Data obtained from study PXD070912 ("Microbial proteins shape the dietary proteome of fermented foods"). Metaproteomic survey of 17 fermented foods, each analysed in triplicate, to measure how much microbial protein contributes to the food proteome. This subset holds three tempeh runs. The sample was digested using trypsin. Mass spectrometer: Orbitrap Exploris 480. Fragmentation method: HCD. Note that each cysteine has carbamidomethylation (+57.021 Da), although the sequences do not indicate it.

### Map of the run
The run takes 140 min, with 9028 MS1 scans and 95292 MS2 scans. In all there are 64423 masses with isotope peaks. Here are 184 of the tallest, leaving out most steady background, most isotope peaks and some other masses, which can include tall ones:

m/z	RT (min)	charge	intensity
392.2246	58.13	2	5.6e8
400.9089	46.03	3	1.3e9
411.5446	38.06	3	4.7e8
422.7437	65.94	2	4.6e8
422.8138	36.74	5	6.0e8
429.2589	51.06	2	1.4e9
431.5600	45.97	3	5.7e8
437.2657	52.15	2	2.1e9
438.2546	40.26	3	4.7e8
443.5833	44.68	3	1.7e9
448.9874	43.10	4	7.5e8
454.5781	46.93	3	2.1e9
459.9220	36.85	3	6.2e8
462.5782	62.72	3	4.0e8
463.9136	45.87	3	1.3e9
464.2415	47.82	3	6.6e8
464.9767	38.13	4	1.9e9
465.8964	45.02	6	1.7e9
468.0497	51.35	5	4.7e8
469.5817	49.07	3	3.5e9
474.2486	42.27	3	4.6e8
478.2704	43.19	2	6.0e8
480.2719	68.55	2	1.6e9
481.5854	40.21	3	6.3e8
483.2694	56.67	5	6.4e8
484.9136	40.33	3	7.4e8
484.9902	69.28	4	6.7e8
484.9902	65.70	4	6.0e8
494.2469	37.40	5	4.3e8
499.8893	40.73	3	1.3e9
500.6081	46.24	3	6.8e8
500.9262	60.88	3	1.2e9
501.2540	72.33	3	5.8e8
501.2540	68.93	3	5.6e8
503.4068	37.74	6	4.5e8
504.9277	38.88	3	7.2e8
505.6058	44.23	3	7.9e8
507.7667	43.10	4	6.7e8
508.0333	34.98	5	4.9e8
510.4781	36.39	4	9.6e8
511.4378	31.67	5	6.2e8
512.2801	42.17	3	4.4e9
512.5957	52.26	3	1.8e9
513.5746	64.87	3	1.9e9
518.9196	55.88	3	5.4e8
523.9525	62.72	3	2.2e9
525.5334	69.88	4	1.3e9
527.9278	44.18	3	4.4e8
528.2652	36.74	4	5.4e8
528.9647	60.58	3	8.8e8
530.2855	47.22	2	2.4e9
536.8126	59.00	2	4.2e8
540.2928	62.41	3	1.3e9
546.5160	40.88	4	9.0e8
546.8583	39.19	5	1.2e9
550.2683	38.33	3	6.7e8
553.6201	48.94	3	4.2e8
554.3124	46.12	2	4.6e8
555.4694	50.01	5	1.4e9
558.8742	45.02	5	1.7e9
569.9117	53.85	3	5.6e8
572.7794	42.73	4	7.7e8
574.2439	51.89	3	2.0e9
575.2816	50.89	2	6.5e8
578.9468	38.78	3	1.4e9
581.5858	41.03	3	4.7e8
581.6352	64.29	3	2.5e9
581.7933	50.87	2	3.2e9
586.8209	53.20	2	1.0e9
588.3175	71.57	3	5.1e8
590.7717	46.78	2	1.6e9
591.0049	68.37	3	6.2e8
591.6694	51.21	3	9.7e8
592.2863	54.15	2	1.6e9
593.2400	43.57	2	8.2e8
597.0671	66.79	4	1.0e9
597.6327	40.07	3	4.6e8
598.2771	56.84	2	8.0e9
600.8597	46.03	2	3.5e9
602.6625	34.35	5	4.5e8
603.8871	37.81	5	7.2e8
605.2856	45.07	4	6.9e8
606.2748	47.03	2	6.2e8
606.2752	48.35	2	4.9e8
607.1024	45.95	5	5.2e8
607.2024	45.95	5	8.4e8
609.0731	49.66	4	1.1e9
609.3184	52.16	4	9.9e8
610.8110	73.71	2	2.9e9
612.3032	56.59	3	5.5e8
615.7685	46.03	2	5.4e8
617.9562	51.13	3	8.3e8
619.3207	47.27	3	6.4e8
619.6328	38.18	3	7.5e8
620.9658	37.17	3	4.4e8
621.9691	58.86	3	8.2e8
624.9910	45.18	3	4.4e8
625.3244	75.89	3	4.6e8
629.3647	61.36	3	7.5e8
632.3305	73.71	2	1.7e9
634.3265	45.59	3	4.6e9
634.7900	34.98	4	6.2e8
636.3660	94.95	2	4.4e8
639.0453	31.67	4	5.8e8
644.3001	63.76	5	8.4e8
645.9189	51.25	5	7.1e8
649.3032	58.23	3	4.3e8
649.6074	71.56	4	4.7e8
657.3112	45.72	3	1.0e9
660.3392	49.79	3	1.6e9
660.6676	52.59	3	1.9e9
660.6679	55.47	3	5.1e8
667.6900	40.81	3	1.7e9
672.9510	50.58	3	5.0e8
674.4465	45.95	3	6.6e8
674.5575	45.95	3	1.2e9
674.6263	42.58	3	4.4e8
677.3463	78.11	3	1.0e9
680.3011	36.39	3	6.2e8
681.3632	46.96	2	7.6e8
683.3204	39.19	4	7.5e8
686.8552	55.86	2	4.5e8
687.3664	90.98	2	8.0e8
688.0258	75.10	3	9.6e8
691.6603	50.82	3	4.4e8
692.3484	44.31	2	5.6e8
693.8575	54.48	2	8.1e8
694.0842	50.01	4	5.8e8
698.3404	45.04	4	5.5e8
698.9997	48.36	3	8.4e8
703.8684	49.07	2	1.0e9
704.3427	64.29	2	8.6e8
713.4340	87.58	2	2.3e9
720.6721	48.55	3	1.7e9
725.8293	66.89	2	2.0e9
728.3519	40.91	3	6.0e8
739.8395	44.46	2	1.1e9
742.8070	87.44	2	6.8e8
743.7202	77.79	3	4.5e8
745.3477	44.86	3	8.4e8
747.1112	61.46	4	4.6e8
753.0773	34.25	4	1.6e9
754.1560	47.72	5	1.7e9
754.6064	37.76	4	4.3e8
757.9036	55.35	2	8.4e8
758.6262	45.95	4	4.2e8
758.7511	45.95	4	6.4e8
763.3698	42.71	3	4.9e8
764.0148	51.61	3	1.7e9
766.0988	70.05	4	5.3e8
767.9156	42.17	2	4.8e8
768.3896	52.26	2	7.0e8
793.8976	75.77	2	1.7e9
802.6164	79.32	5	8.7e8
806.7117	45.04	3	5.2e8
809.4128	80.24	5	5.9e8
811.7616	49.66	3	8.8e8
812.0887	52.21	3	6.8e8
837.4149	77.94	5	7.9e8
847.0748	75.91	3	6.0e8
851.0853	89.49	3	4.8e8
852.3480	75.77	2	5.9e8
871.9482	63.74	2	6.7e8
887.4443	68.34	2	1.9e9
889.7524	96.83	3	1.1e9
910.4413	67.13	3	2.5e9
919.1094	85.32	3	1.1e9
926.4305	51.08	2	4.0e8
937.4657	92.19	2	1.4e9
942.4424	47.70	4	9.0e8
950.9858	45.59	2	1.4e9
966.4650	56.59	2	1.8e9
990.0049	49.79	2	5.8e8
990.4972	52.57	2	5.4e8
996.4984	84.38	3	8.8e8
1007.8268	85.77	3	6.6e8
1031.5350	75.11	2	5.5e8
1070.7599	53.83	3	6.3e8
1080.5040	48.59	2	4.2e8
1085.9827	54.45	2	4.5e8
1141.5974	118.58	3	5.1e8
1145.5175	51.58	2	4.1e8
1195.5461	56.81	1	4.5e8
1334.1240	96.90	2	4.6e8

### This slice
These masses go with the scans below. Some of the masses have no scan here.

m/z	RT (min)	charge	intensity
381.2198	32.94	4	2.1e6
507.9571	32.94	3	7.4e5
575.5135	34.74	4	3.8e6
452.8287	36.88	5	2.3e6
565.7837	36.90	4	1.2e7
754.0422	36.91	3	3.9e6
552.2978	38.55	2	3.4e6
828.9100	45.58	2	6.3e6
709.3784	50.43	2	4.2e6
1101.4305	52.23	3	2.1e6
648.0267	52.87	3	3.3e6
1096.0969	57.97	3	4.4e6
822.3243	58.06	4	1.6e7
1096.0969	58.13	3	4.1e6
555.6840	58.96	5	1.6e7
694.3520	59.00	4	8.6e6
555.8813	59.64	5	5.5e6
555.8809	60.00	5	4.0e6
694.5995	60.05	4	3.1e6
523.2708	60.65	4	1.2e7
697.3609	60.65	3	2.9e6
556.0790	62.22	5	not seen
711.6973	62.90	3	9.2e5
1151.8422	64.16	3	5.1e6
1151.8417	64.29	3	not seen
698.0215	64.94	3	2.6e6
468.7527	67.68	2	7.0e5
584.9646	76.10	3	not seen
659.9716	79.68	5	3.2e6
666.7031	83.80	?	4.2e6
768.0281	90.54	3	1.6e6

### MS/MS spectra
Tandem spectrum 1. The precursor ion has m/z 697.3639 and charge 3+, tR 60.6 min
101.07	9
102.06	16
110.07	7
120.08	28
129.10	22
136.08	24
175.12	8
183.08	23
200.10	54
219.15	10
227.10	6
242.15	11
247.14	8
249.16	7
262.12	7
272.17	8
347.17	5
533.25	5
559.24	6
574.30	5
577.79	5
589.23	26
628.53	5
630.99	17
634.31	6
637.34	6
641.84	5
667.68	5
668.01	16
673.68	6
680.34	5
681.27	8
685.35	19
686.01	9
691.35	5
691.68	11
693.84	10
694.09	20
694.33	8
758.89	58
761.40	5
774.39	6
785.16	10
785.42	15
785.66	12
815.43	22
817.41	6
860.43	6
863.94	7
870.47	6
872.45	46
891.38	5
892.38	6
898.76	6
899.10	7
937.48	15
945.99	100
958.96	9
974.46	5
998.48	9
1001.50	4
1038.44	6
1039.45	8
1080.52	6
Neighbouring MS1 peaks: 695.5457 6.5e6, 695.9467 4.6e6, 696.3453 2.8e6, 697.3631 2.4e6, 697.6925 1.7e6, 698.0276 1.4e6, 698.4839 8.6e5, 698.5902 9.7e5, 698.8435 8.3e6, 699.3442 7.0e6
Ion assignments:
* 175.12 = y1 +R
* 998.48 = y9
* 577.79 = y10++ +R
* 641.84 = y11++ +K
* 685.35 = y12++ +S
* 758.89 = y13++ +F
* 815.43 = y14++ +I
* 872.45 = y15++ +N
* 945.99 = y16++ +F
* 630.99 = y16+++
* 673.68 = y17+++ +Q
* 200.10 = b2 +AQ
* 347.17 = b3 +F
* 574.30 = b5 +NI
* 863.94 = y15-NH3++
* 937.48 = y16-NH3++
* 1001.50 = y17-NH3++
* 183.08 = b2-NH3
* 637.34 = b11-NH3++
* 691.35 = parent-H2O+++
* 691.68 = parent-NH3+++
* 262.12 = FN internal
* 101.07 = Imm-Q
* 120.08 = Imm-F
* 136.08 = Imm-Y
ID: AQFNIFSKRPTFSNGYGR (0.90)

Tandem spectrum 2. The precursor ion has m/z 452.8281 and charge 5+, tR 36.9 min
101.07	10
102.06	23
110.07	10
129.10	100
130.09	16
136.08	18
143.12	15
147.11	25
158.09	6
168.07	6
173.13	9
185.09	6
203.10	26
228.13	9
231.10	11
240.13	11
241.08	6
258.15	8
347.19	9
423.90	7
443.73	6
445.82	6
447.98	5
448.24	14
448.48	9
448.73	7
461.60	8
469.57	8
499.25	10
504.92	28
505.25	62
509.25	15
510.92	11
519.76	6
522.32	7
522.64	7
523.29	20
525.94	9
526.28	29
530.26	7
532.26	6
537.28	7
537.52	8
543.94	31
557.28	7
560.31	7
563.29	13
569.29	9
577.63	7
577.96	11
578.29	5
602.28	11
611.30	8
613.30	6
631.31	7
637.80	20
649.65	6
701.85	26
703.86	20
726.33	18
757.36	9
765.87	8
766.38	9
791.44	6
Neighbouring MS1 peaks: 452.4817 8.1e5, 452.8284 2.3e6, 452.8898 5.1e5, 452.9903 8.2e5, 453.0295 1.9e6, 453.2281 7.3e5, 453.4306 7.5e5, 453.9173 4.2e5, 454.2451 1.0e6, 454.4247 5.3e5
Ion assignments:
* 147.11 = y1 +K
* 347.19 = y3 +AE
* 448.24 = y4 +T
* 611.30 = y5 +Y
* 726.33 = y6 +D
* 509.25 = y8++ +YK
* 602.28 = y10++ +GE
* 637.80 = y11++ +A
* 701.85 = y12++ +K
* 765.87 = y13++ +Q
* 510.92 = y13+++
* 543.94 = y14+++ +V
* 577.63 = y15+++ +T
* 649.65 = y17+++ +DT
* 530.26 = b5
* 631.31 = b6 +T
* 703.86 = b13++
* 469.57 = b13+++
* 129.10 = y1-H2O
* 130.09 = y1-NH3
* 258.15 = y2-H2O
* 757.36 = y13-NH3++
* 613.30 = b6-H2O
* 158.09 = a2
* 101.07 = Imm-Q
* 102.06 = Imm-E
* 136.08 = Imm-Y
* 577.96 = y15+++ isotope
* 766.38 = y13++ isotope
ID: NAKDTTVQKAGEYKDYTAEK (0.99)

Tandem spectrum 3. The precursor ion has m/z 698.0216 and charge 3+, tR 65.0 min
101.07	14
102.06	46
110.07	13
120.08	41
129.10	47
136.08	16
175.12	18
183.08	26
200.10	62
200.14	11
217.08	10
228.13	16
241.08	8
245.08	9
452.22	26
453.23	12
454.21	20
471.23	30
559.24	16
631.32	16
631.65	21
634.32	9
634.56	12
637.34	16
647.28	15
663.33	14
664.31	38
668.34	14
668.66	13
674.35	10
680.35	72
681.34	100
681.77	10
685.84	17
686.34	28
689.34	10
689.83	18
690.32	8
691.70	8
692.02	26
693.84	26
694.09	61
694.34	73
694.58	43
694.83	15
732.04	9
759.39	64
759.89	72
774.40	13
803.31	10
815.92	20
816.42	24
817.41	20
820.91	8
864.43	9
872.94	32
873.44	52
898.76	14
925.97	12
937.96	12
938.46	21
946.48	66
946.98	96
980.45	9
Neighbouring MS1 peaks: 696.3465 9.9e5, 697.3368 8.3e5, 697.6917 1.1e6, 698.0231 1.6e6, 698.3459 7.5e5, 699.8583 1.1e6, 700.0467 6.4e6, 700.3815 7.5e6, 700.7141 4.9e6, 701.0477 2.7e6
Ion assignments:
* 175.12 = y1 +R
* 452.22 = y4 +GYG
* 685.84 = y12++
* 759.39 = y13++ +F
* 815.92 = y14++ +I
* 872.94 = y15++ +N
* 946.48 = y16++ +F
* 631.32 = y16+++
* 200.10 = b2 +AQ
* 864.43 = y15-NH3++
* 937.96 = y16-NH3++
* 183.08 = b2-NH3
* 637.34 = b11-NH3++
* 101.07 = Imm-Q
* 120.08 = Imm-F
* 136.08 = Imm-Y
* 631.65 = y16+++ isotope
* 686.34 = y12++ isotope
* 759.89 = y13++ isotope
* 816.42 = y14++ isotope
* 873.44 = y15++ isotope
* 938.46 = y16-NH3++ isotope
* 946.98 = y16++ isotope
ID: AQFNIFSKRPTFSN[Deamidated]GYGR picked at isotope +1 (0.80)

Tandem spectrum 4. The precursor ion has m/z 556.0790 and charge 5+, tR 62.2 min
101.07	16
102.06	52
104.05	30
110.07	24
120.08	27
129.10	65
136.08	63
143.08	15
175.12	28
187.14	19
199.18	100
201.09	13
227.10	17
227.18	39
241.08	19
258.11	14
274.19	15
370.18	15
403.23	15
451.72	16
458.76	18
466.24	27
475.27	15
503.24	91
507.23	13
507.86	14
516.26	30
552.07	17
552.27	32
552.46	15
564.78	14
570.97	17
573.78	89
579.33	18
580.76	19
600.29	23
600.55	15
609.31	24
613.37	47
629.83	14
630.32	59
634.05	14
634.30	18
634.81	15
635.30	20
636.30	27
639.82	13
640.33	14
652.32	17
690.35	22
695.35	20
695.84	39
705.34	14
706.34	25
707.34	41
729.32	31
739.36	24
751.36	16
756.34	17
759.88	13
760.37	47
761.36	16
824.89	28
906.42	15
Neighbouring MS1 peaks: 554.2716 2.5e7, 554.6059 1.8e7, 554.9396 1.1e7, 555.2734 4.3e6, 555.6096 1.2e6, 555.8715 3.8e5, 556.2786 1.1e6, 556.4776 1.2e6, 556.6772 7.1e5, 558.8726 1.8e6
Ion assignments:
* 175.12 = y1 +R
* 458.76 = y7++
* 516.26 = y8++ +N[Deamidated]
* 573.78 = y9++ +N[Deamidated]
* 630.32 = y10++ +I
* 695.84 = y11++ +M
* 760.37 = y12++ +E
* 824.89 = y13++ +E
* 906.42 = y14++ +Y
* 227.18 = b2 +LL
* 564.78 = y9-H2O++
* 751.36 = y12-H2O++
* 199.18 = a2
* 466.24 = HEKA internal
* 102.06 = Imm-E
* 104.05 = Imm-M
* 110.07 = Imm-H
* 136.08 = Imm-Y
ID: LLPEKGTPEYEEMIN[Deamidated]N[Deamidated]HEKAYLR (0.90)

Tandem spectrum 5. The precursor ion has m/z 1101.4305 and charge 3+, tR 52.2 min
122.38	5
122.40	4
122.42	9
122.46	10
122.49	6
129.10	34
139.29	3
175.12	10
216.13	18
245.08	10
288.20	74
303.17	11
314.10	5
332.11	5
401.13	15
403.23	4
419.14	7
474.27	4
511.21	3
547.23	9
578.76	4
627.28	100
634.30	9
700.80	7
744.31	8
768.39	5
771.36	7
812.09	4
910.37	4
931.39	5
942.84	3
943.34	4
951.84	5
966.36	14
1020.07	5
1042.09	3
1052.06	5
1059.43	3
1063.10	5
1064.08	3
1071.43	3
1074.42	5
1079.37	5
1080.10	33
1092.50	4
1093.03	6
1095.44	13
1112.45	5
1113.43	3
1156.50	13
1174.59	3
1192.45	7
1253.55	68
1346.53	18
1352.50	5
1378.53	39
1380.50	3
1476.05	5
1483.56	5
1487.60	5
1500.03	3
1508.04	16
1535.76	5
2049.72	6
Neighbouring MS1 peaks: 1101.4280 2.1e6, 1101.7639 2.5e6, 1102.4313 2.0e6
Ion assignments:
* 175.12 = y1 +R
* 288.20 = y2 +I
* 403.23 = y3 +D
* 474.27 = y4 +A
* 634.30 = y5 +C
* 771.36 = y6 +H
* 931.39 = y7 +C
* 1059.43 = y8 +Q
* 1156.50 = y9 +P
* 578.76 = y9++
* 1253.55 = y10 +P
* 627.28 = y10++
* 700.80 = y11++ +M[Oxidation]
* 1487.60 = y12 +S
* 744.31 = y12++
* 910.37 = y15++ +CTA
* 1112.45 = y18++ +LCM
* 1378.53 = y22++
* 1020.07 = y25+++ +SSK
* 245.08 = b2 +DE
* 332.11 = b3 +S
* 419.14 = b4 +S
* 547.23 = b5 +K
* 1079.37 = b9
* 1192.45 = b10 +L
* 1352.50 = b11 +C
* 951.84 = b16++
* 2049.72 = b17 +M[Oxidation]
* 1508.04 = b25++
* 1346.53 = y22-CH4SO++
* 314.10 = b3-H2O
* 401.13 = b4-H2O
* 942.84 = b16-H2O++
* 943.34 = b16-NH3++
* 1080.10 = parent-CH4SO+++
* 1095.44 = parent-H2O+++
* 216.13 = SK internal
* 303.17 = SSK internal
ID: DESSKPCCDLCMCTASM[Oxidation]PPQCHCADIR (0.99)

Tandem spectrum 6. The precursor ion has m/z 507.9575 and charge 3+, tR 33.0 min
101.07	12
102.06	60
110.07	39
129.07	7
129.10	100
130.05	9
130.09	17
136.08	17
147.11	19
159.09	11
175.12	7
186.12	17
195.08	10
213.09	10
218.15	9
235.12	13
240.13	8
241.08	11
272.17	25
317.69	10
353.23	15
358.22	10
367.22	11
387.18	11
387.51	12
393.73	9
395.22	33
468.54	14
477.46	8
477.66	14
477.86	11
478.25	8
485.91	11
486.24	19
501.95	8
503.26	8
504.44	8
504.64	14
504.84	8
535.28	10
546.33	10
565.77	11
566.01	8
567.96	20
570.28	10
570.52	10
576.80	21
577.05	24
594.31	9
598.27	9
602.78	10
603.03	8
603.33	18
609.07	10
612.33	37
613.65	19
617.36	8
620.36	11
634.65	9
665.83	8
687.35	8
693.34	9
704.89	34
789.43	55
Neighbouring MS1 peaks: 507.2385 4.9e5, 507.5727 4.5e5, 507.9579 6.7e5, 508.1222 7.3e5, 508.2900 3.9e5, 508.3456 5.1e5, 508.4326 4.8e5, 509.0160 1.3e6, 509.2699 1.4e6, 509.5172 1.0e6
Ion assignments:
* 147.11 = y1 +K
* 789.43 = y7
* 395.22 = y7++
* 612.33 = y11++
* 704.89 = y13++ +GK
* 317.69 = b6++
* 367.22 = b7++ +V
* 129.10 = y1-H2O
* 130.09 = y1-NH3
* 186.12 = y2-H2O
* 603.33 = y11-H2O++
* 358.22 = b7-H2O++
* 501.95 = parent-H2O+++
* 110.07 = Imm-H
ID: IGKPHTVPCKVTGK (0.90)

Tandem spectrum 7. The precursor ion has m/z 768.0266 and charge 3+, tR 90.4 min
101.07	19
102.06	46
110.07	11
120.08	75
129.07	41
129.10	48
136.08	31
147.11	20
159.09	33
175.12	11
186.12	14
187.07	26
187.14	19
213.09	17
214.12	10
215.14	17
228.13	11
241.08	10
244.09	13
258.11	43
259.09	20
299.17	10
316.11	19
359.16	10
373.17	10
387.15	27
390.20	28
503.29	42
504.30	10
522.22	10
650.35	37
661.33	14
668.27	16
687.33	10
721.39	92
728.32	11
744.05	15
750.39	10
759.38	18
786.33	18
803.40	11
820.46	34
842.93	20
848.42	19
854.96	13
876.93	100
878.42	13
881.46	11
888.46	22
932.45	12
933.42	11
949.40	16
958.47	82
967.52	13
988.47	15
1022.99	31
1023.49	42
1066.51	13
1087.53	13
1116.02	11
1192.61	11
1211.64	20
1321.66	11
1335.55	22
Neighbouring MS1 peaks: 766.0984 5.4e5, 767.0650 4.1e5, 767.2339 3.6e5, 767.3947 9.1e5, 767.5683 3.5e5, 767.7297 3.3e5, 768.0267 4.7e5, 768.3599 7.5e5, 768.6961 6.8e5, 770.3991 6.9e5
Ion assignments:
* 147.11 = y1 +K
* 390.20 = y3 +NE
* 503.29 = y4 +I
* 650.35 = y5 +F
* 721.39 = y6 +A
* 820.46 = y7 +V
* 967.52 = y8 +F
* 848.42 = y15++
* 876.93 = y16++ +G
* 958.47 = y17++ +Y
* 1022.99 = y18++ +E
* 1116.02 = y20++ +GE
* 129.07 = b2 +AG
* 258.11 = b3 +E
* 387.15 = b4 +E
* 1335.55 = b13
* 668.27 = b13++
* 129.10 = y1-H2O
* 373.17 = y3-NH3
* 101.07 = a2
* 359.16 = a4
* 187.07 = GE internal
* 228.13 = IN internal
* 244.09 = NE internal
* 316.11 = GEE internal
* 102.06 = Imm-E
* 120.08 = Imm-F
* 136.08 = Imm-Y
* 1023.49 = y18++ isotope
ID: AGEEYGGGRDLDDFVAFINEK (0.99)

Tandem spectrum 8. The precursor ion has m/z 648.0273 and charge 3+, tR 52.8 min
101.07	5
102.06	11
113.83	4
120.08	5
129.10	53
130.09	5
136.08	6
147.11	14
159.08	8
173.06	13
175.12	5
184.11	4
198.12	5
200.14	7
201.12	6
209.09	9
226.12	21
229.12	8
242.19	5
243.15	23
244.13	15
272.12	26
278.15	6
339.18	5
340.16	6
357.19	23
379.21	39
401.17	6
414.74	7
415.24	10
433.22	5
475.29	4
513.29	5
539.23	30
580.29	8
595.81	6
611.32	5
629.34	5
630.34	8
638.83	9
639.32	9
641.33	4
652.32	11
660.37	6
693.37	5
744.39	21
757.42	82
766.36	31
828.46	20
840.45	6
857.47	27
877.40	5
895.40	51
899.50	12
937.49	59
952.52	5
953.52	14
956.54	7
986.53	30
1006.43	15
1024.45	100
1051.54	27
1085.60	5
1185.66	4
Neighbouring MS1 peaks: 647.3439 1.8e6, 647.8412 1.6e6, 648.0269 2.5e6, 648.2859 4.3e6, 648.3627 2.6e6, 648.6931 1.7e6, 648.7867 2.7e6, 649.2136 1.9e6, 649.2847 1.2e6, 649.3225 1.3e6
Ion assignments:
* 147.11 = y1 +K
* 475.29 = y4 +SLQ
* 660.37 = y6 +NA
* 757.42 = y7 +P
* 379.21 = y7++
* 828.46 = y8 +A
* 414.74 = y8++
* 899.50 = y9 +A
* 986.53 = y10 +S
* 1085.60 = y11 +V
* 200.14 = b2 +AK
* 744.39 = b8
* 857.47 = b9 +I
* 956.54 = b10 +V
* 1185.66 = b13 +SAA
* 129.10 = y1-H2O
* 130.09 = y1-NH3
* 840.45 = b9-NH3
* 513.29 = b11-H2O++
* 611.32 = PNASLQ internal
* 101.07 = Imm-Q
ID: AKVATGTDIVSAAPNASLQK (0.99)

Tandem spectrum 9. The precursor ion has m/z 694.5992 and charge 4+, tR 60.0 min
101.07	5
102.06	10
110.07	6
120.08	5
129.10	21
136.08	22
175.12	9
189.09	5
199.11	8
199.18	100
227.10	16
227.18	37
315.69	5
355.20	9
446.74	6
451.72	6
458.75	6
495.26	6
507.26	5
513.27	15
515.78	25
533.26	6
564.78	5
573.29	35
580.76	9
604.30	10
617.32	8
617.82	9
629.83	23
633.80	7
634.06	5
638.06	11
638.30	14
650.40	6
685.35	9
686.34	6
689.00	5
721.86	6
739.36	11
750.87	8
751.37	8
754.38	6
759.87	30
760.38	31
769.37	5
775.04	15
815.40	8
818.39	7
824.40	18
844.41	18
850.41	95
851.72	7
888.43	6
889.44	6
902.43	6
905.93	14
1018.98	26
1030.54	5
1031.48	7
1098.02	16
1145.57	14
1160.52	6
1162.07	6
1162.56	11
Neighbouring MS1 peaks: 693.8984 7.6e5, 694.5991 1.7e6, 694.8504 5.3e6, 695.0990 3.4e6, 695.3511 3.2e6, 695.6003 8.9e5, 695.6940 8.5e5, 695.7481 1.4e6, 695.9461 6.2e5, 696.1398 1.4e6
Against scan 4, the neutral mass is about 0.99 Da lighter. Shared peaks include scan 4's b2, y1 and y7++. Shifted by that mass, divided by the ion's charge: scan 4's y8++ to 515.78, y9++ to 573.29, y10++ to 629.83, y12++ to 759.87, y13++ to 824.40.
Ion assignments:
* 175.12 = y1 +R
* 650.40 = y5
* 458.75 = y7++ +HE
* 1030.54 = y8 +N
* 515.78 = y8++
* 1145.57 = y9 +N[Deamidated]
* 573.29 = y9++
* 629.83 = y10++ +I
* 759.87 = y12++ +EM
* 824.40 = y13++ +E
* 905.93 = y14++ +Y
* 1018.98 = y16++ +PE
* 1098.02 = y18++ +GT
* 1162.07 = y19++ +K
* 775.04 = y19+++
* 850.41 = y21+++ +PE
* 638.06 = y21++++
* 227.18 = b2 +LL
* 564.78 = y9-NH3++
* 686.34 = y11-H2O++
* 750.87 = y12-H2O++
* 815.40 = y13-H2O++
* 199.18 = a2
* 199.11 = TP internal
* 227.10 = PE internal
* 355.20 = PEK internal
* 513.27 = PEKGT internal
* 102.06 = Imm-E
* 110.07 = Imm-H
* 136.08 = Imm-Y
* 638.30 = y21++++ isotope
* 751.37 = y12-H2O++ isotope
* 760.38 = y12++ isotope
ID: LLPEKGTPEYEEMIN[Deamidated]NHEKAYLR (0.98)

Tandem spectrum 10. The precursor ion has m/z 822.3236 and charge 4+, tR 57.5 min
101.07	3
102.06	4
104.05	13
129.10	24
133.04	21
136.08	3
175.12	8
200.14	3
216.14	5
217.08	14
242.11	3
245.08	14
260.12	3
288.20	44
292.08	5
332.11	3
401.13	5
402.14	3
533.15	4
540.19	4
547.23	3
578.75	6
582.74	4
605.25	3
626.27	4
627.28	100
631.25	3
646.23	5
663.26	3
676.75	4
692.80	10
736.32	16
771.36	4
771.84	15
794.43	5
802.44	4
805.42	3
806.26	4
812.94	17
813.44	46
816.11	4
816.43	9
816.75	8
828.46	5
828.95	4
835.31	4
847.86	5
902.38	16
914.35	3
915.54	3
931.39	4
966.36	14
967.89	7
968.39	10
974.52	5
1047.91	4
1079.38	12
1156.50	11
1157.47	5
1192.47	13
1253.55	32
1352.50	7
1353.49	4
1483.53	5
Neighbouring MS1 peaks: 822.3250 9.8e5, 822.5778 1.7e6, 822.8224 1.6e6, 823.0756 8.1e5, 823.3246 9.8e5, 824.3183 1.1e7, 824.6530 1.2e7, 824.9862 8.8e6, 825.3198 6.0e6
Against scan 5, the neutral mass is about 16.00 Da lighter. Recurring here: that scan's y1, y2, y6, y7, y9, y9++, y10 and y10++. Moved by the same mass, divided by the ion's charge: that scan's y11++ to 692.80, y12++ to 736.32, y15++ to 902.38.
Ion assignments:
* 175.12 = y1 +R
* 288.20 = y2 +I
* 771.36 = y6
* 931.39 = y7 +C
* 1156.50 = y9 +PQ
* 578.75 = y9++
* 1253.55 = y10 +P
* 627.28 = y10++
* 692.80 = y11++ +M
* 736.32 = y12++ +S
* 771.84 = y13++ +A
* 902.38 = y15++ +CT
* 967.89 = y16++ +M
* 1047.91 = y17++ +C
* 245.08 = b2 +DE
* 332.11 = b3 +S
* 547.23 = b5 +SK
* 1079.38 = b9
* 540.19 = b9++
* 1192.47 = b10 +L
* 1352.50 = b11 +C
* 676.75 = b11++
* 1483.53 = b12 +M
* 914.35 = y7-NH3
* 401.13 = b4-H2O
* 626.27 = b6-H2O
* 217.08 = a2
* 216.14 = SK internal
* 242.11 = TAS-H2O internal
* 260.12 = TAS internal
* 292.08 = CM internal
* 533.15 = PCCD internal
* 101.07 = Imm-Q
* 102.06 = Imm-E
* 104.05 = Imm-M
* 133.04 = Imm-C(cam)
* 968.39 = y16++ isotope
ID: DESSKPCCDLCMCTASMPPQCHCADIR (0.99)

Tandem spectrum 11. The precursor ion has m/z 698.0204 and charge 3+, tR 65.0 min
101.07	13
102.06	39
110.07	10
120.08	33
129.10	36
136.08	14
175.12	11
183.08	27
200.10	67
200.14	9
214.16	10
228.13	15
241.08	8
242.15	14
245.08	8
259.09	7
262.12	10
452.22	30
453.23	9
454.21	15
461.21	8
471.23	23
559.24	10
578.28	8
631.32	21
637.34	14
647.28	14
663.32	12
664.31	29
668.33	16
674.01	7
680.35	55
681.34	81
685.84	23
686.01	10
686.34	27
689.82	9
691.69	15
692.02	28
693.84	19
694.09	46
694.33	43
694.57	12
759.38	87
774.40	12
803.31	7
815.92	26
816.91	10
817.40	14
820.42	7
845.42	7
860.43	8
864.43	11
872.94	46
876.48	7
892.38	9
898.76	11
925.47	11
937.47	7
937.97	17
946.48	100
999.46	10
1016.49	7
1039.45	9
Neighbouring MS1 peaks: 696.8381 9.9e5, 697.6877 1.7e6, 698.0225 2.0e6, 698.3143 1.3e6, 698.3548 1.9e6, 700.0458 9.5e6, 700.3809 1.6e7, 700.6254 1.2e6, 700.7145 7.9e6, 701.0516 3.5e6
Ion assignments:
* 175.12 = y1 +R
* 452.22 = y4 +GYG
* 999.46 = y9
* 578.28 = y10++ +R
* 685.84 = y12++ +SK
* 759.38 = y13++ +F
* 815.92 = y14++ +I
* 872.94 = y15++ +N
* 946.48 = y16++ +F
* 631.32 = y16+++
* 674.01 = y17+++ +Q
* 200.10 = b2 +AQ
* 461.21 = b4 +FN
* 820.42 = b14++
* 864.43 = y15-NH3++
* 937.47 = y16-H2O++
* 937.97 = y16-NH3++
* 183.08 = b2-NH3
* 637.34 = b11-NH3++
* 200.14 = NI-CO internal
* 228.13 = NI internal
* 262.12 = FN internal
* 101.07 = Imm-Q
* 120.08 = Imm-F
* 136.08 = Imm-Y
* 686.34 = y12++ isotope
ID: AQFNIFSKRPTFSN[Deamidated]GYGR picked at isotope +1 (0.90)

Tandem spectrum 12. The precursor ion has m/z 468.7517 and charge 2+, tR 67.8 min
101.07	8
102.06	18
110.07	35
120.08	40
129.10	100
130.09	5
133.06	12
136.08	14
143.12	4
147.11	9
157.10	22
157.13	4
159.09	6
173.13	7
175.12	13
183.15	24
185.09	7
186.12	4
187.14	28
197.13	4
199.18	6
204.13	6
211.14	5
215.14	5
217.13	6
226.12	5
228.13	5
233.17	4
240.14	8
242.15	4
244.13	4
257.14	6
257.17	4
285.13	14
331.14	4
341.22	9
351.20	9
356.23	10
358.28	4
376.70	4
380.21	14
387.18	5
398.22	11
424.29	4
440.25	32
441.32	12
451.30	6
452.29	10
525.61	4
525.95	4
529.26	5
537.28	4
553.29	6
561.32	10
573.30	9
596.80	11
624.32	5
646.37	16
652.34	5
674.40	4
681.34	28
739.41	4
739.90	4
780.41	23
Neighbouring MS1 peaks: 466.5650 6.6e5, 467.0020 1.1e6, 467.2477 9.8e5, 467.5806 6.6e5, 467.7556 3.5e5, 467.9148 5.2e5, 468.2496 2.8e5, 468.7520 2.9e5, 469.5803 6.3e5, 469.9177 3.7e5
Ion assignments:
* 147.11 = y1 +K
* 204.13 = y2 +G
* 351.20 = y3 +F
* 537.28 = y4 +W
* 624.32 = y5 +S
* 681.34 = y6 +G
* 780.41 = y7 +V
* 157.10 = b2 +GV
* 130.09 = y1-NH3
* 186.12 = y2-H2O
* 129.10 = a2
* 226.12 = VGS-H2O internal
* 244.13 = VGS internal
* 331.14 = GSW internal
* 120.08 = Imm-F
* 159.09 = Imm-W
ID: GVVGSWFGK (0.99)

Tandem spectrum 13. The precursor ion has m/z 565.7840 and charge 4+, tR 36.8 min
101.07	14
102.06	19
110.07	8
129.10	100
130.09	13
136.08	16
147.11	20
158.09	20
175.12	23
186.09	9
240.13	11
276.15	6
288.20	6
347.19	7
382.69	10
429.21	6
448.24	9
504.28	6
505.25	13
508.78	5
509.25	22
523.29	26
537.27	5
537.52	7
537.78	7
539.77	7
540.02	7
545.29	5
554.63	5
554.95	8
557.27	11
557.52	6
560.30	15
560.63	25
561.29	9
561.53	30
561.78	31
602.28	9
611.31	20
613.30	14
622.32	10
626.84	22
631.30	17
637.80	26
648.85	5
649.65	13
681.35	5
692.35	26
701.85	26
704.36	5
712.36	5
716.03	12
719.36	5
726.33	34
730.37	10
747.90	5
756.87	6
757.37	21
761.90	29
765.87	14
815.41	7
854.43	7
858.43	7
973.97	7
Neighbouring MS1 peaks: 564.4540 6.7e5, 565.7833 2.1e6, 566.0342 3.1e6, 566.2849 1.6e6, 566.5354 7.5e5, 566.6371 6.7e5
The same neutral mass as scan 2, in a different charge state and at about the same time. Shared peaks include that scan's y5, y6, y8++, y10++, y11++, y12++, y13++ and y17+++.
Ion assignments:
* 147.11 = y1 +K
* 276.15 = y2 +E
* 347.19 = y3 +A
* 448.24 = y4 +T
* 611.31 = y5 +Y
* 726.33 = y6 +D
* 854.43 = y7 +K
* 509.25 = y8++ +Y
* 602.28 = y10++ +GE
* 637.80 = y11++ +A
* 701.85 = y12++ +K
* 765.87 = y13++ +Q
* 815.41 = y14++ +V
* 973.97 = y17++ +DTT
* 649.65 = y17+++
* 692.35 = y18+++ +K
* 716.03 = y19+++ +A
* 537.27 = y19++++
* 186.09 = b2 +NA
* 429.21 = b4 +KD
* 631.30 = b6 +TT
* 730.37 = b7 +V
* 858.43 = b8 +Q
* 622.32 = b12++
* 129.10 = y1-H2O
* 130.09 = y1-NH3
* 756.87 = y13-H2O++
* 757.37 = y13-NH3++
* 613.30 = b6-H2O
* 712.36 = b7-H2O
* 158.09 = a2
* 561.53 = parent-NH3++++
* 101.07 = Imm-Q
* 102.06 = Imm-E
* 136.08 = Imm-Y
* 537.52 = y19++++ isotope
* 537.78 = y19++++ 2nd isotope
* 561.78 = parent-NH3++++ isotope
ID: NAKDTTVQKAGEYKDYTAEK (0.99)

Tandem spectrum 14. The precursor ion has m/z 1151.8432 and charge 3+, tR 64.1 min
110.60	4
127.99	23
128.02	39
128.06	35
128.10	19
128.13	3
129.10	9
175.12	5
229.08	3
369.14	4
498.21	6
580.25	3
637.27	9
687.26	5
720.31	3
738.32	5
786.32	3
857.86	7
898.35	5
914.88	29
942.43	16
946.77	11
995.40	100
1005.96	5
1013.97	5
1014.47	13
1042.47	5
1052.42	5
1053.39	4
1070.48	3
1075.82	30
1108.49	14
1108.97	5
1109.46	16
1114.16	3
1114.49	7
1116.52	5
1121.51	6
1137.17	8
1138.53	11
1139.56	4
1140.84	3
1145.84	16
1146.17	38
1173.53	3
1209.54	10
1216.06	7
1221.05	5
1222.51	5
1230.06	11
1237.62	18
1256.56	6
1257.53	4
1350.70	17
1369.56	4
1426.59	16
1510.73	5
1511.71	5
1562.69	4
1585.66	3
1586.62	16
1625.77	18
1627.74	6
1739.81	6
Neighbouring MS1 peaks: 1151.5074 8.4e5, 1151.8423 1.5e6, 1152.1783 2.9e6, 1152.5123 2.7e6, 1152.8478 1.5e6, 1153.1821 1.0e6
Ion assignments:
* 175.12 = y1 +R
* 580.25 = y5
* 637.27 = y6 +G
* 738.32 = y7 +T
* 898.35 = y8 +C
* 995.40 = y9 +P
* 498.21 = y9++
* 1108.49 = y10 +L
* 1209.54 = y11 +T
* 1369.56 = y12 +C
* 1426.59 = y13 +G
* 1586.62 = y14 +C
* 857.86 = y15++ +K
* 914.88 = y16++ +N
* 1052.42 = y18++ +CD
* 1108.97 = y19++ +I
* 1256.56 = y22++ +PVV
* 1562.69 = y29++
* 1075.82 = y30+++ +T
* 1114.16 = y31+++ +D
* 229.08 = b2 +[Acetyl]-AD
* 687.26 = b8
* 786.32 = b9 +V
* 942.43 = b10 +R
* 1237.62 = b13 +PVV
* 1350.70 = b14 +I
* 1510.73 = b15 +C
* 1625.77 = b16 +D
* 1739.81 = b17 +N
* 1014.47 = b19++ +KC
* 1173.53 = b22++ +GCT
* 1230.06 = b23++ +L
* 720.31 = y7-H2O
* 369.14 = b4-H2O
* 1121.51 = b12-NH3
* 1005.96 = b19-NH3++
* 1114.49 = b21-NH3++
* 1221.05 = b23-H2O++
* 1145.84 = parent-H2O+++
* 1146.17 = parent-NH3+++
ID: [Acetyl]-ADTGGGDAVRPVVICDNKCGCTLPCTGGSTCR (0.99)

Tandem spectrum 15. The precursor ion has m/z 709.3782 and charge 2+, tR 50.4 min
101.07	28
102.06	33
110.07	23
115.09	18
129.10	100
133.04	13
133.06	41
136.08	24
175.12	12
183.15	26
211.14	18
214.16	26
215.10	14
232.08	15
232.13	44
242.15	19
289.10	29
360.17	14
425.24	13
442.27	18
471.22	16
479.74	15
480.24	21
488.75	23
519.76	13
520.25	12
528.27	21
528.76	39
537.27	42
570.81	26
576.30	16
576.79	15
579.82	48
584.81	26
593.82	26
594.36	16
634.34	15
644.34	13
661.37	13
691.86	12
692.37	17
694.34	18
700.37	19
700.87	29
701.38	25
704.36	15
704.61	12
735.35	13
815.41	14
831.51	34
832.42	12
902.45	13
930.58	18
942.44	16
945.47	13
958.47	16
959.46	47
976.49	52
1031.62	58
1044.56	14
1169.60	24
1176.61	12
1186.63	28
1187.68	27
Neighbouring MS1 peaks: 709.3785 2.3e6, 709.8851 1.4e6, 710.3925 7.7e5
Ion assignments:
* 133.06 = y1 +N
* 232.13 = y2 +V
* 442.27 = y4 +PL
* 700.37 = y7 +NSG
* 1176.61 = y11
* 242.15 = b2 +QL
* 661.37 = b5 +KYQ
* 976.49 = b9
* 488.75 = b9++
* 537.27 = b10++ +P
* 1186.63 = b11 +L
* 593.82 = b11++
* 215.10 = y2-NH3
* 425.24 = y4-NH3
* 644.34 = b5-NH3
* 815.41 = b7-NH3
* 958.47 = b9-H2O
* 959.46 = b9-NH3
* 479.74 = b9-H2O++
* 480.24 = b9-NH3++
* 528.27 = b10-H2O++
* 528.76 = b10-NH3++
* 1169.60 = b11-NH3
* 584.81 = b11-H2O++
* 634.34 = b12-H2O++
* 101.07 = a1
* 214.16 = a2
* 700.87 = parent-NH3++
* 183.15 = PL-CO internal
* 211.14 = PL internal
* 136.08 = Imm-Y
ID: QLKYQGNSGPLVN (0.99)

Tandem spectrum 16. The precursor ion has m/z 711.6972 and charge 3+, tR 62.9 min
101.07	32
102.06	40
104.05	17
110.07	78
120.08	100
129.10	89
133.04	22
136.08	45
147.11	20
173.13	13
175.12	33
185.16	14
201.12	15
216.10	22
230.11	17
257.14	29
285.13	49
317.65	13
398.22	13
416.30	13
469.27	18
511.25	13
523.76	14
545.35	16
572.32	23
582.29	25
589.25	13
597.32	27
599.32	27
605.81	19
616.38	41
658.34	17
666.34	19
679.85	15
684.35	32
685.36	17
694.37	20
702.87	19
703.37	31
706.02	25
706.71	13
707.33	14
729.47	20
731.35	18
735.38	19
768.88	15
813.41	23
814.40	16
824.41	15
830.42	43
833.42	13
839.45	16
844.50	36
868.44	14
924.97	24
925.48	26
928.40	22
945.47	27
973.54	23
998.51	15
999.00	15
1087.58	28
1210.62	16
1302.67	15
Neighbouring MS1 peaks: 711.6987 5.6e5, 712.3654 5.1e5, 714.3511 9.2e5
Ion assignments:
* 175.12 = y1 +R
* 416.30 = y3 +KL
* 545.35 = y4 +E
* 616.38 = y5 +A
* 729.47 = y6 +L
* 844.50 = y7 +D
* 973.54 = y8 +E
* 1087.58 = y9 +N
* 1302.67 = y11 +NT
* 768.88 = y13++ +SF
* 868.44 = y15++ +AQ
* 924.97 = y16++ +L
* 998.51 = y17++ +F
* 285.13 = b2 +HF
* 398.22 = b3 +L
* 597.32 = b5 +AQ
* 684.35 = b6 +S
* 945.47 = b8 +FN
* 523.76 = b9++ +T
* 824.41 = y14-NH3++
* 666.34 = b6-H2O
* 813.41 = b7-H2O
* 814.40 = b7-NH3
* 257.14 = a2
* 706.02 = parent-NH3+++
* 216.10 = QS internal
* 101.07 = Imm-Q
* 102.06 = Imm-E
* 110.07 = Imm-H
* 120.08 = Imm-F
ID: HFLAQSFNTNEDLAEKLR (0.75)

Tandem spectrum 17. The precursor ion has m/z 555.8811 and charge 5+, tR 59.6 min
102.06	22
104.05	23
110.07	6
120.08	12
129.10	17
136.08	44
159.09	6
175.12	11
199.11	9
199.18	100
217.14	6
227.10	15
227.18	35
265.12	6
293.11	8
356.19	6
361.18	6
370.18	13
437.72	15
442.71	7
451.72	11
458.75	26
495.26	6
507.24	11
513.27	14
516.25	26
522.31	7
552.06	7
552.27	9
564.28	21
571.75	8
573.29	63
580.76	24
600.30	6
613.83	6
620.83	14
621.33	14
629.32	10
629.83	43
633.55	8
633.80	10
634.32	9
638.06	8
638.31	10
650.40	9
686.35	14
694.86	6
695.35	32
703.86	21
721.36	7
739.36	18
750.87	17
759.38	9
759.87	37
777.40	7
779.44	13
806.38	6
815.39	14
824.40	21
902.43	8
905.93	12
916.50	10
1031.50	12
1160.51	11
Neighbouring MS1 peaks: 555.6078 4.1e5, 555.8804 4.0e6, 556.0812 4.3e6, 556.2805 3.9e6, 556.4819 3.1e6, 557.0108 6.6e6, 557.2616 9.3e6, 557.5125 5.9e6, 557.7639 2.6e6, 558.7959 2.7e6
Same neutral mass as scan 9, at another charge and at about the same time. A modification may sit on another residue here, which would move the fragments between the two sites. Shared peaks include scan 9's y1, y5, y7++, y9++, y10++, y12++, y13++ and y14++.
Ion assignments:
* 175.12 = y1 +R
* 522.31 = y4 +AYL
* 650.40 = y5 +K
* 779.44 = y6 +E
* 916.50 = y7 +H
* 458.75 = y7++
* 573.29 = y9++ +NN[Deamidated]
* 629.83 = y10++ +I
* 695.35 = y11++ +M
* 759.87 = y12++ +E
* 824.40 = y13++ +E
* 905.93 = y14++ +Y
* 227.18 = b2 +LL
* 629.32 = b11++
* 564.28 = y9-H2O++
* 620.83 = y10-H2O++
* 686.35 = y11-H2O++
* 750.87 = y12-H2O++
* 815.39 = y13-H2O++
* 199.18 = a2
* 199.11 = TP internal
* 227.10 = PE internal
* 265.12 = EY-CO internal
* 293.11 = EY internal
* 513.27 = PEKGT internal
* 102.06 = Imm-E
* 104.05 = Imm-M
* 110.07 = Imm-H
* 136.08 = Imm-Y
* 621.33 = y10-H2O++ isotope
ID: LLPEKGTPEYEEMINN[Deamidated]HEKAYLR (0.55); or LLPEKGTPEYEEMIN[Deamidated]NHEKAYLR (0.45)

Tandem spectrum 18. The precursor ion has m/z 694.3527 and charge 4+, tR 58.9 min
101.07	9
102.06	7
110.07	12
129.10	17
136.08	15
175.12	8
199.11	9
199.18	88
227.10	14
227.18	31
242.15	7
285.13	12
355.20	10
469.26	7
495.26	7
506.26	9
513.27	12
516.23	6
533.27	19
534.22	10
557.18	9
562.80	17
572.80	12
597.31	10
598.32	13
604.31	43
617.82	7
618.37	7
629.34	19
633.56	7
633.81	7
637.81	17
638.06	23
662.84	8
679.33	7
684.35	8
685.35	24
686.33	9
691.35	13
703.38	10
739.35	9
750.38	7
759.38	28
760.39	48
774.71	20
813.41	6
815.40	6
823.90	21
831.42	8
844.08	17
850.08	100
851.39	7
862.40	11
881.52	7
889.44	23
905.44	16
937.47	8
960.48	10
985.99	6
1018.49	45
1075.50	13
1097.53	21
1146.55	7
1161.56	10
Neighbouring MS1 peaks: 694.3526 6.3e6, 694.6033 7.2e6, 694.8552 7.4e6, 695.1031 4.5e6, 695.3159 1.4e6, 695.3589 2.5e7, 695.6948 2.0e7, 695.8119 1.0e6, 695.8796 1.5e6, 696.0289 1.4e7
Compared with scan 9, this peptide measures about 0.99 Da lighter. Shared peaks include that scan's b2 and y1. Moved by the same mass, divided by the ion's charge: scan 9's y9++ to 572.80, y10++ to 629.34, y12++ to 759.38, y13++ to 823.90, y14++ to 905.44.
Ion assignments:
* 175.12 = y1 +R
* 572.80 = y9++
* 629.34 = y10++ +I
* 759.38 = y12++ +EM
* 823.90 = y13++ +E
* 905.44 = y14++ +Y
* 1018.49 = y16++ +PE
* 679.33 = y16+++
* 1097.53 = y18++ +GT
* 1161.56 = y19++ +K
* 774.71 = y19+++
* 850.08 = y21+++ +PE
* 637.81 = y21++++
* 227.18 = b2 +LL
* 750.38 = y12-H2O++
* 199.18 = a2
* 199.11 = TP internal
* 227.10 = PE internal
* 355.20 = PEK internal
* 513.27 = PEKGT internal
* 102.06 = Imm-E
* 110.07 = Imm-H
* 136.08 = Imm-Y
* 638.06 = y21++++ isotope
ID: LLPEKGTPEYEEMINNHEKAYLR (0.90)

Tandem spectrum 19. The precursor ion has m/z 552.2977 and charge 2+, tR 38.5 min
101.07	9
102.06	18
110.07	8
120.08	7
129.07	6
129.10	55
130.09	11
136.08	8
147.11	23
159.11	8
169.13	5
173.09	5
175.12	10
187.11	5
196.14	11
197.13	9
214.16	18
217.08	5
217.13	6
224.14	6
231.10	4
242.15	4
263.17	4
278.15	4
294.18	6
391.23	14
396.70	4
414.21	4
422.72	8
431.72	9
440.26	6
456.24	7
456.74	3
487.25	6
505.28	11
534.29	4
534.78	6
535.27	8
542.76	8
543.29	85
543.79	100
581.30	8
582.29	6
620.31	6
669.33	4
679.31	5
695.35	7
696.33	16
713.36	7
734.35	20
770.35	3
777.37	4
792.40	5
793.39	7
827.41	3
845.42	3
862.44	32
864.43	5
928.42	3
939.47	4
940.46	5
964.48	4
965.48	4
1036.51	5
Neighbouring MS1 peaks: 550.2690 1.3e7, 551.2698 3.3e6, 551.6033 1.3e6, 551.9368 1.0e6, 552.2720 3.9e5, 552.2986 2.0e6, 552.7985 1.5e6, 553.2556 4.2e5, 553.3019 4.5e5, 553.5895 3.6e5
Ion assignments:
* 147.11 = y1 +K
* 294.18 = y2 +F
* 391.23 = y3 +P
* 505.28 = y4 +N
* 620.31 = y5 +N[Deamidated]
* 734.35 = y6 +N
* 862.44 = y7 +K
* 431.72 = y7++
* 242.15 = b2 +QI
* 713.36 = b6
* 129.10 = y1-H2O
* 130.09 = y1-NH3
* 845.42 = y7-NH3
* 224.14 = b2-H2O
* 581.30 = b5-H2O
* 582.29 = b5-NH3
* 695.35 = b6-H2O
* 696.33 = b6-NH3
* 792.40 = b7-H2O
* 396.70 = b7-H2O++
* 939.47 = b8-H2O
* 940.46 = b8-NH3
* 101.07 = a1
* 214.16 = a2
* 543.29 = parent-H2O++
* 543.79 = parent-NH3++
* 120.08 = Imm-F
ID: QIKNN[Deamidated]NPFK (0.95)

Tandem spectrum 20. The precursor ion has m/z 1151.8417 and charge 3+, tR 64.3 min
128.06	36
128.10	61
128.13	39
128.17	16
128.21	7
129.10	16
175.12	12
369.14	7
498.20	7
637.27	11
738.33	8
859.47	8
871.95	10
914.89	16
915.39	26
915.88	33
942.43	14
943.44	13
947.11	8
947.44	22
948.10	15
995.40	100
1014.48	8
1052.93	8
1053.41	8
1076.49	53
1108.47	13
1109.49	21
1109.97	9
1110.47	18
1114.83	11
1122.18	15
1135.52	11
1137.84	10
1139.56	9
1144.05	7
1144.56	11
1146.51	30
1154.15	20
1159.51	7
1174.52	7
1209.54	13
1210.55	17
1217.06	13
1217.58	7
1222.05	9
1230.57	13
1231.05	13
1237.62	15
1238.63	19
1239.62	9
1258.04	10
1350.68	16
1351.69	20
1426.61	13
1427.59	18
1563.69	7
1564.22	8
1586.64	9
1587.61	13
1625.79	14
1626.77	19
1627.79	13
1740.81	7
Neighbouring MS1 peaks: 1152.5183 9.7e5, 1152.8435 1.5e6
The same precursor as scan 14 and at about the same time. Recurring here: that scan's y7, y9, y9++, y10, y11, y13, y14 and y16++.
Ion assignments:
* 175.12 = y1 +R
* 637.27 = y6
* 738.33 = y7 +T
* 995.40 = y9 +PC
* 498.20 = y9++
* 1108.47 = y10 +L
* 1209.54 = y11 +T
* 1426.61 = y13 +GC
* 1586.64 = y14 +C
* 914.89 = y16++ +NK
* 942.43 = b10
* 1237.62 = b13 +PVV
* 1350.68 = b14 +I
* 1014.48 = b19++
* 369.14 = b4-H2O
* 915.39 = y16++ isotope
* 915.88 = y16++ 2nd isotope
* 1210.55 = y11 isotope
* 1238.63 = b13 isotope
* 1351.69 = b14 isotope
ID: [Acetyl]-ADTGGGDAVRPVVICDNKCGCTLPCTGGSTCR (0.90)

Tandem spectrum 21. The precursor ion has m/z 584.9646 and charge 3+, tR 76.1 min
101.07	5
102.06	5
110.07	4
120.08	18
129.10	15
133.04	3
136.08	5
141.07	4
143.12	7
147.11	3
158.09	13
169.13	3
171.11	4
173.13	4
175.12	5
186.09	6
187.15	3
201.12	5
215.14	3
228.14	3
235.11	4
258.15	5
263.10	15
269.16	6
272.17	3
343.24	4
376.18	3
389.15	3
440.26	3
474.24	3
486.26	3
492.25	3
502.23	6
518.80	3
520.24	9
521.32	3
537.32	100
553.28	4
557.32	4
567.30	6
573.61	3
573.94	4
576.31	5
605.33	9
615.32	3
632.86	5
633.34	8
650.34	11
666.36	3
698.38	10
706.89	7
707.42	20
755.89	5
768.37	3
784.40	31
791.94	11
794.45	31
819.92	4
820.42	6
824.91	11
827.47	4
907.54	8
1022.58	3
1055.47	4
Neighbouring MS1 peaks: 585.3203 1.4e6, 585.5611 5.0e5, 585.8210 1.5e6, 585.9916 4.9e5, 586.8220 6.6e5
Ion assignments:
* 175.12 = y1 +R
* 553.28 = y4 +TYN
* 666.36 = y5 +L
* 518.80 = y8++ +RLT
* 576.31 = y9++ +D
* 632.86 = y10++ +L
* 698.38 = y11++ +M
* 755.89 = y12++ +D
* 784.40 = y13++ +G
* 819.92 = y14++ +A
* 186.09 = b2 +NA
* 158.09 = a2
* 492.25 = LTYN internal
* 136.08 = Imm-Y
ID: NAGDMLDRLTLTYNR (0.99)
Further peaks fit a co-eluting peptide: FDLSGIPPAPR (2+), giving b2 263.10, y2 272.17, y4 440.26, y5 537.32, y8 794.45, y9 907.54

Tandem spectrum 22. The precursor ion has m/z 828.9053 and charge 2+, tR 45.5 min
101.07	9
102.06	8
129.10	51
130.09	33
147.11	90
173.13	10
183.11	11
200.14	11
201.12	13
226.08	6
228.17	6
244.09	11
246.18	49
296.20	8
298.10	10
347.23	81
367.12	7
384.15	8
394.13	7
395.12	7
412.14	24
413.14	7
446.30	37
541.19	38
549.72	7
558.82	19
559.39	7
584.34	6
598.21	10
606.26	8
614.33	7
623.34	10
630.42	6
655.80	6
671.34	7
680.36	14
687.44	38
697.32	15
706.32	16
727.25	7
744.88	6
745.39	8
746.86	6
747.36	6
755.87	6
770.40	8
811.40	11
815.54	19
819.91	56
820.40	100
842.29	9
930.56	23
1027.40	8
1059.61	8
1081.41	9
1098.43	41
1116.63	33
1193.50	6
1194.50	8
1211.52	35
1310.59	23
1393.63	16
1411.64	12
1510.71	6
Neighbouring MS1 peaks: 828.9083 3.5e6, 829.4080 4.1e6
Ion assignments: none made
ID: no reliable match

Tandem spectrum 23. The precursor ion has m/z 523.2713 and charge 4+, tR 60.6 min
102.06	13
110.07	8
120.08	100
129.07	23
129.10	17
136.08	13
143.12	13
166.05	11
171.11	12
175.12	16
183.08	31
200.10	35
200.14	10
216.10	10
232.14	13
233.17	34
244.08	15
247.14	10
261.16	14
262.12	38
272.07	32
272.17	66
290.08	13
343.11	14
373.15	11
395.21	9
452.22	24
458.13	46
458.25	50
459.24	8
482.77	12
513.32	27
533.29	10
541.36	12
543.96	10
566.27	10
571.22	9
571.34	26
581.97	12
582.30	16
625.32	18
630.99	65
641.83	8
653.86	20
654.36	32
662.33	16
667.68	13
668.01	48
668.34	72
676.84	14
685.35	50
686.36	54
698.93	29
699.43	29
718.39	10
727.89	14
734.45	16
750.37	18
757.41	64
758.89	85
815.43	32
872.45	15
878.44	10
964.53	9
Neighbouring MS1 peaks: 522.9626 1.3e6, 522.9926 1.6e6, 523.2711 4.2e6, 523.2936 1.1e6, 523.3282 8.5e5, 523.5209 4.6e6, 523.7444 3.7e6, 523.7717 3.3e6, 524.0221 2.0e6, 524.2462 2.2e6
Same neutral mass as scan 1, in a different charge state and at about the same time. Shared peaks include scan 1's b2, y1, y11++, y12++, y13++, y14++, y15++ and y16+++.
Ion assignments:
* 175.12 = y1 +R
* 232.14 = y2 +G
* 395.21 = y3 +Y
* 452.22 = y4 +G
* 566.27 = y5 +N
* 641.83 = y11++
* 685.35 = y12++ +S
* 758.89 = y13++ +F
* 815.43 = y14++ +I
* 543.96 = y14+++
* 872.45 = y15++ +N
* 581.97 = y15+++
* 630.99 = y16+++ +F
* 200.10 = b2 +AQ
* 676.84 = y12-NH3++
* 750.37 = y13-NH3++
* 183.08 = b2-NH3
* 120.08 = Imm-F
* 136.08 = Imm-Y
* 582.30 = y15+++ isotope
ID: AQFNIFSKRPTFSNGYGR (0.99)

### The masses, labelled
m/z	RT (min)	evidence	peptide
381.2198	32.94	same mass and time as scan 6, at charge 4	IGKPHTVPCKVTGK
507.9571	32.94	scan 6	IGKPHTVPCKVTGK
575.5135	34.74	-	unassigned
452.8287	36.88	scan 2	NAKDTTVQKAGEYKDYTAEK
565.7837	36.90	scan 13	NAKDTTVQKAGEYKDYTAEK
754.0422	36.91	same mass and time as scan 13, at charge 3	NAKDTTVQKAGEYKDYTAEK
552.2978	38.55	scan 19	QIKNN[Deamidated]NPFK
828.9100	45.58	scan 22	unassigned
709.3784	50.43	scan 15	QLKYQGNSGPLVN
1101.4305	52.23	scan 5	DESSKPCCDLCMCTASM[Oxidation]PPQCHCADIR
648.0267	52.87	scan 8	AKVATGTDIVSAAPNASLQK
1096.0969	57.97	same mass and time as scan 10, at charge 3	DESSKPCCDLCMCTASMPPQCHCADIR
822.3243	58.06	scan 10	DESSKPCCDLCMCTASMPPQCHCADIR
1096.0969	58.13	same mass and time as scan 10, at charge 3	DESSKPCCDLCMCTASMPPQCHCADIR
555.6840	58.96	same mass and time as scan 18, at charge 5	LLPEKGTPEYEEMINNHEKAYLR
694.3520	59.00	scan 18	LLPEKGTPEYEEMINNHEKAYLR
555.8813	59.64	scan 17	LLPEKGTPEYEEMINN[Deamidated]HEKAYLR (site uncertain)
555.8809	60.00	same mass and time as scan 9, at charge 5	LLPEKGTPEYEEMIN[Deamidated]NHEKAYLR
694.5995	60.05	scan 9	LLPEKGTPEYEEMIN[Deamidated]NHEKAYLR
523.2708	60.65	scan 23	AQFNIFSKRPTFSNGYGR
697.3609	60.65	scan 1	AQFNIFSKRPTFSNGYGR
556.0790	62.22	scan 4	LLPEKGTPEYEEMIN[Deamidated]N[Deamidated]HEKAYLR
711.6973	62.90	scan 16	HFLAQSFNTNEDLAEKLR (uncertain)
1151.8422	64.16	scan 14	[Acetyl]-ADTGGGDAVRPVVICDNKCGCTLPCTGGSTCR
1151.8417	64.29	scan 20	[Acetyl]-ADTGGGDAVRPVVICDNKCGCTLPCTGGSTCR
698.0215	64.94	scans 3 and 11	AQFNIFSKRPTFSN[Deamidated]GYGR picked at isotope +1
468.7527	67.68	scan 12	GVVGSWFGK
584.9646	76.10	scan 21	NAGDMLDRLTLTYNR
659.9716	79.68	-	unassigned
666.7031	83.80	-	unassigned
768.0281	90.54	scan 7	AGEEYGGGRDLDDFVAFINEK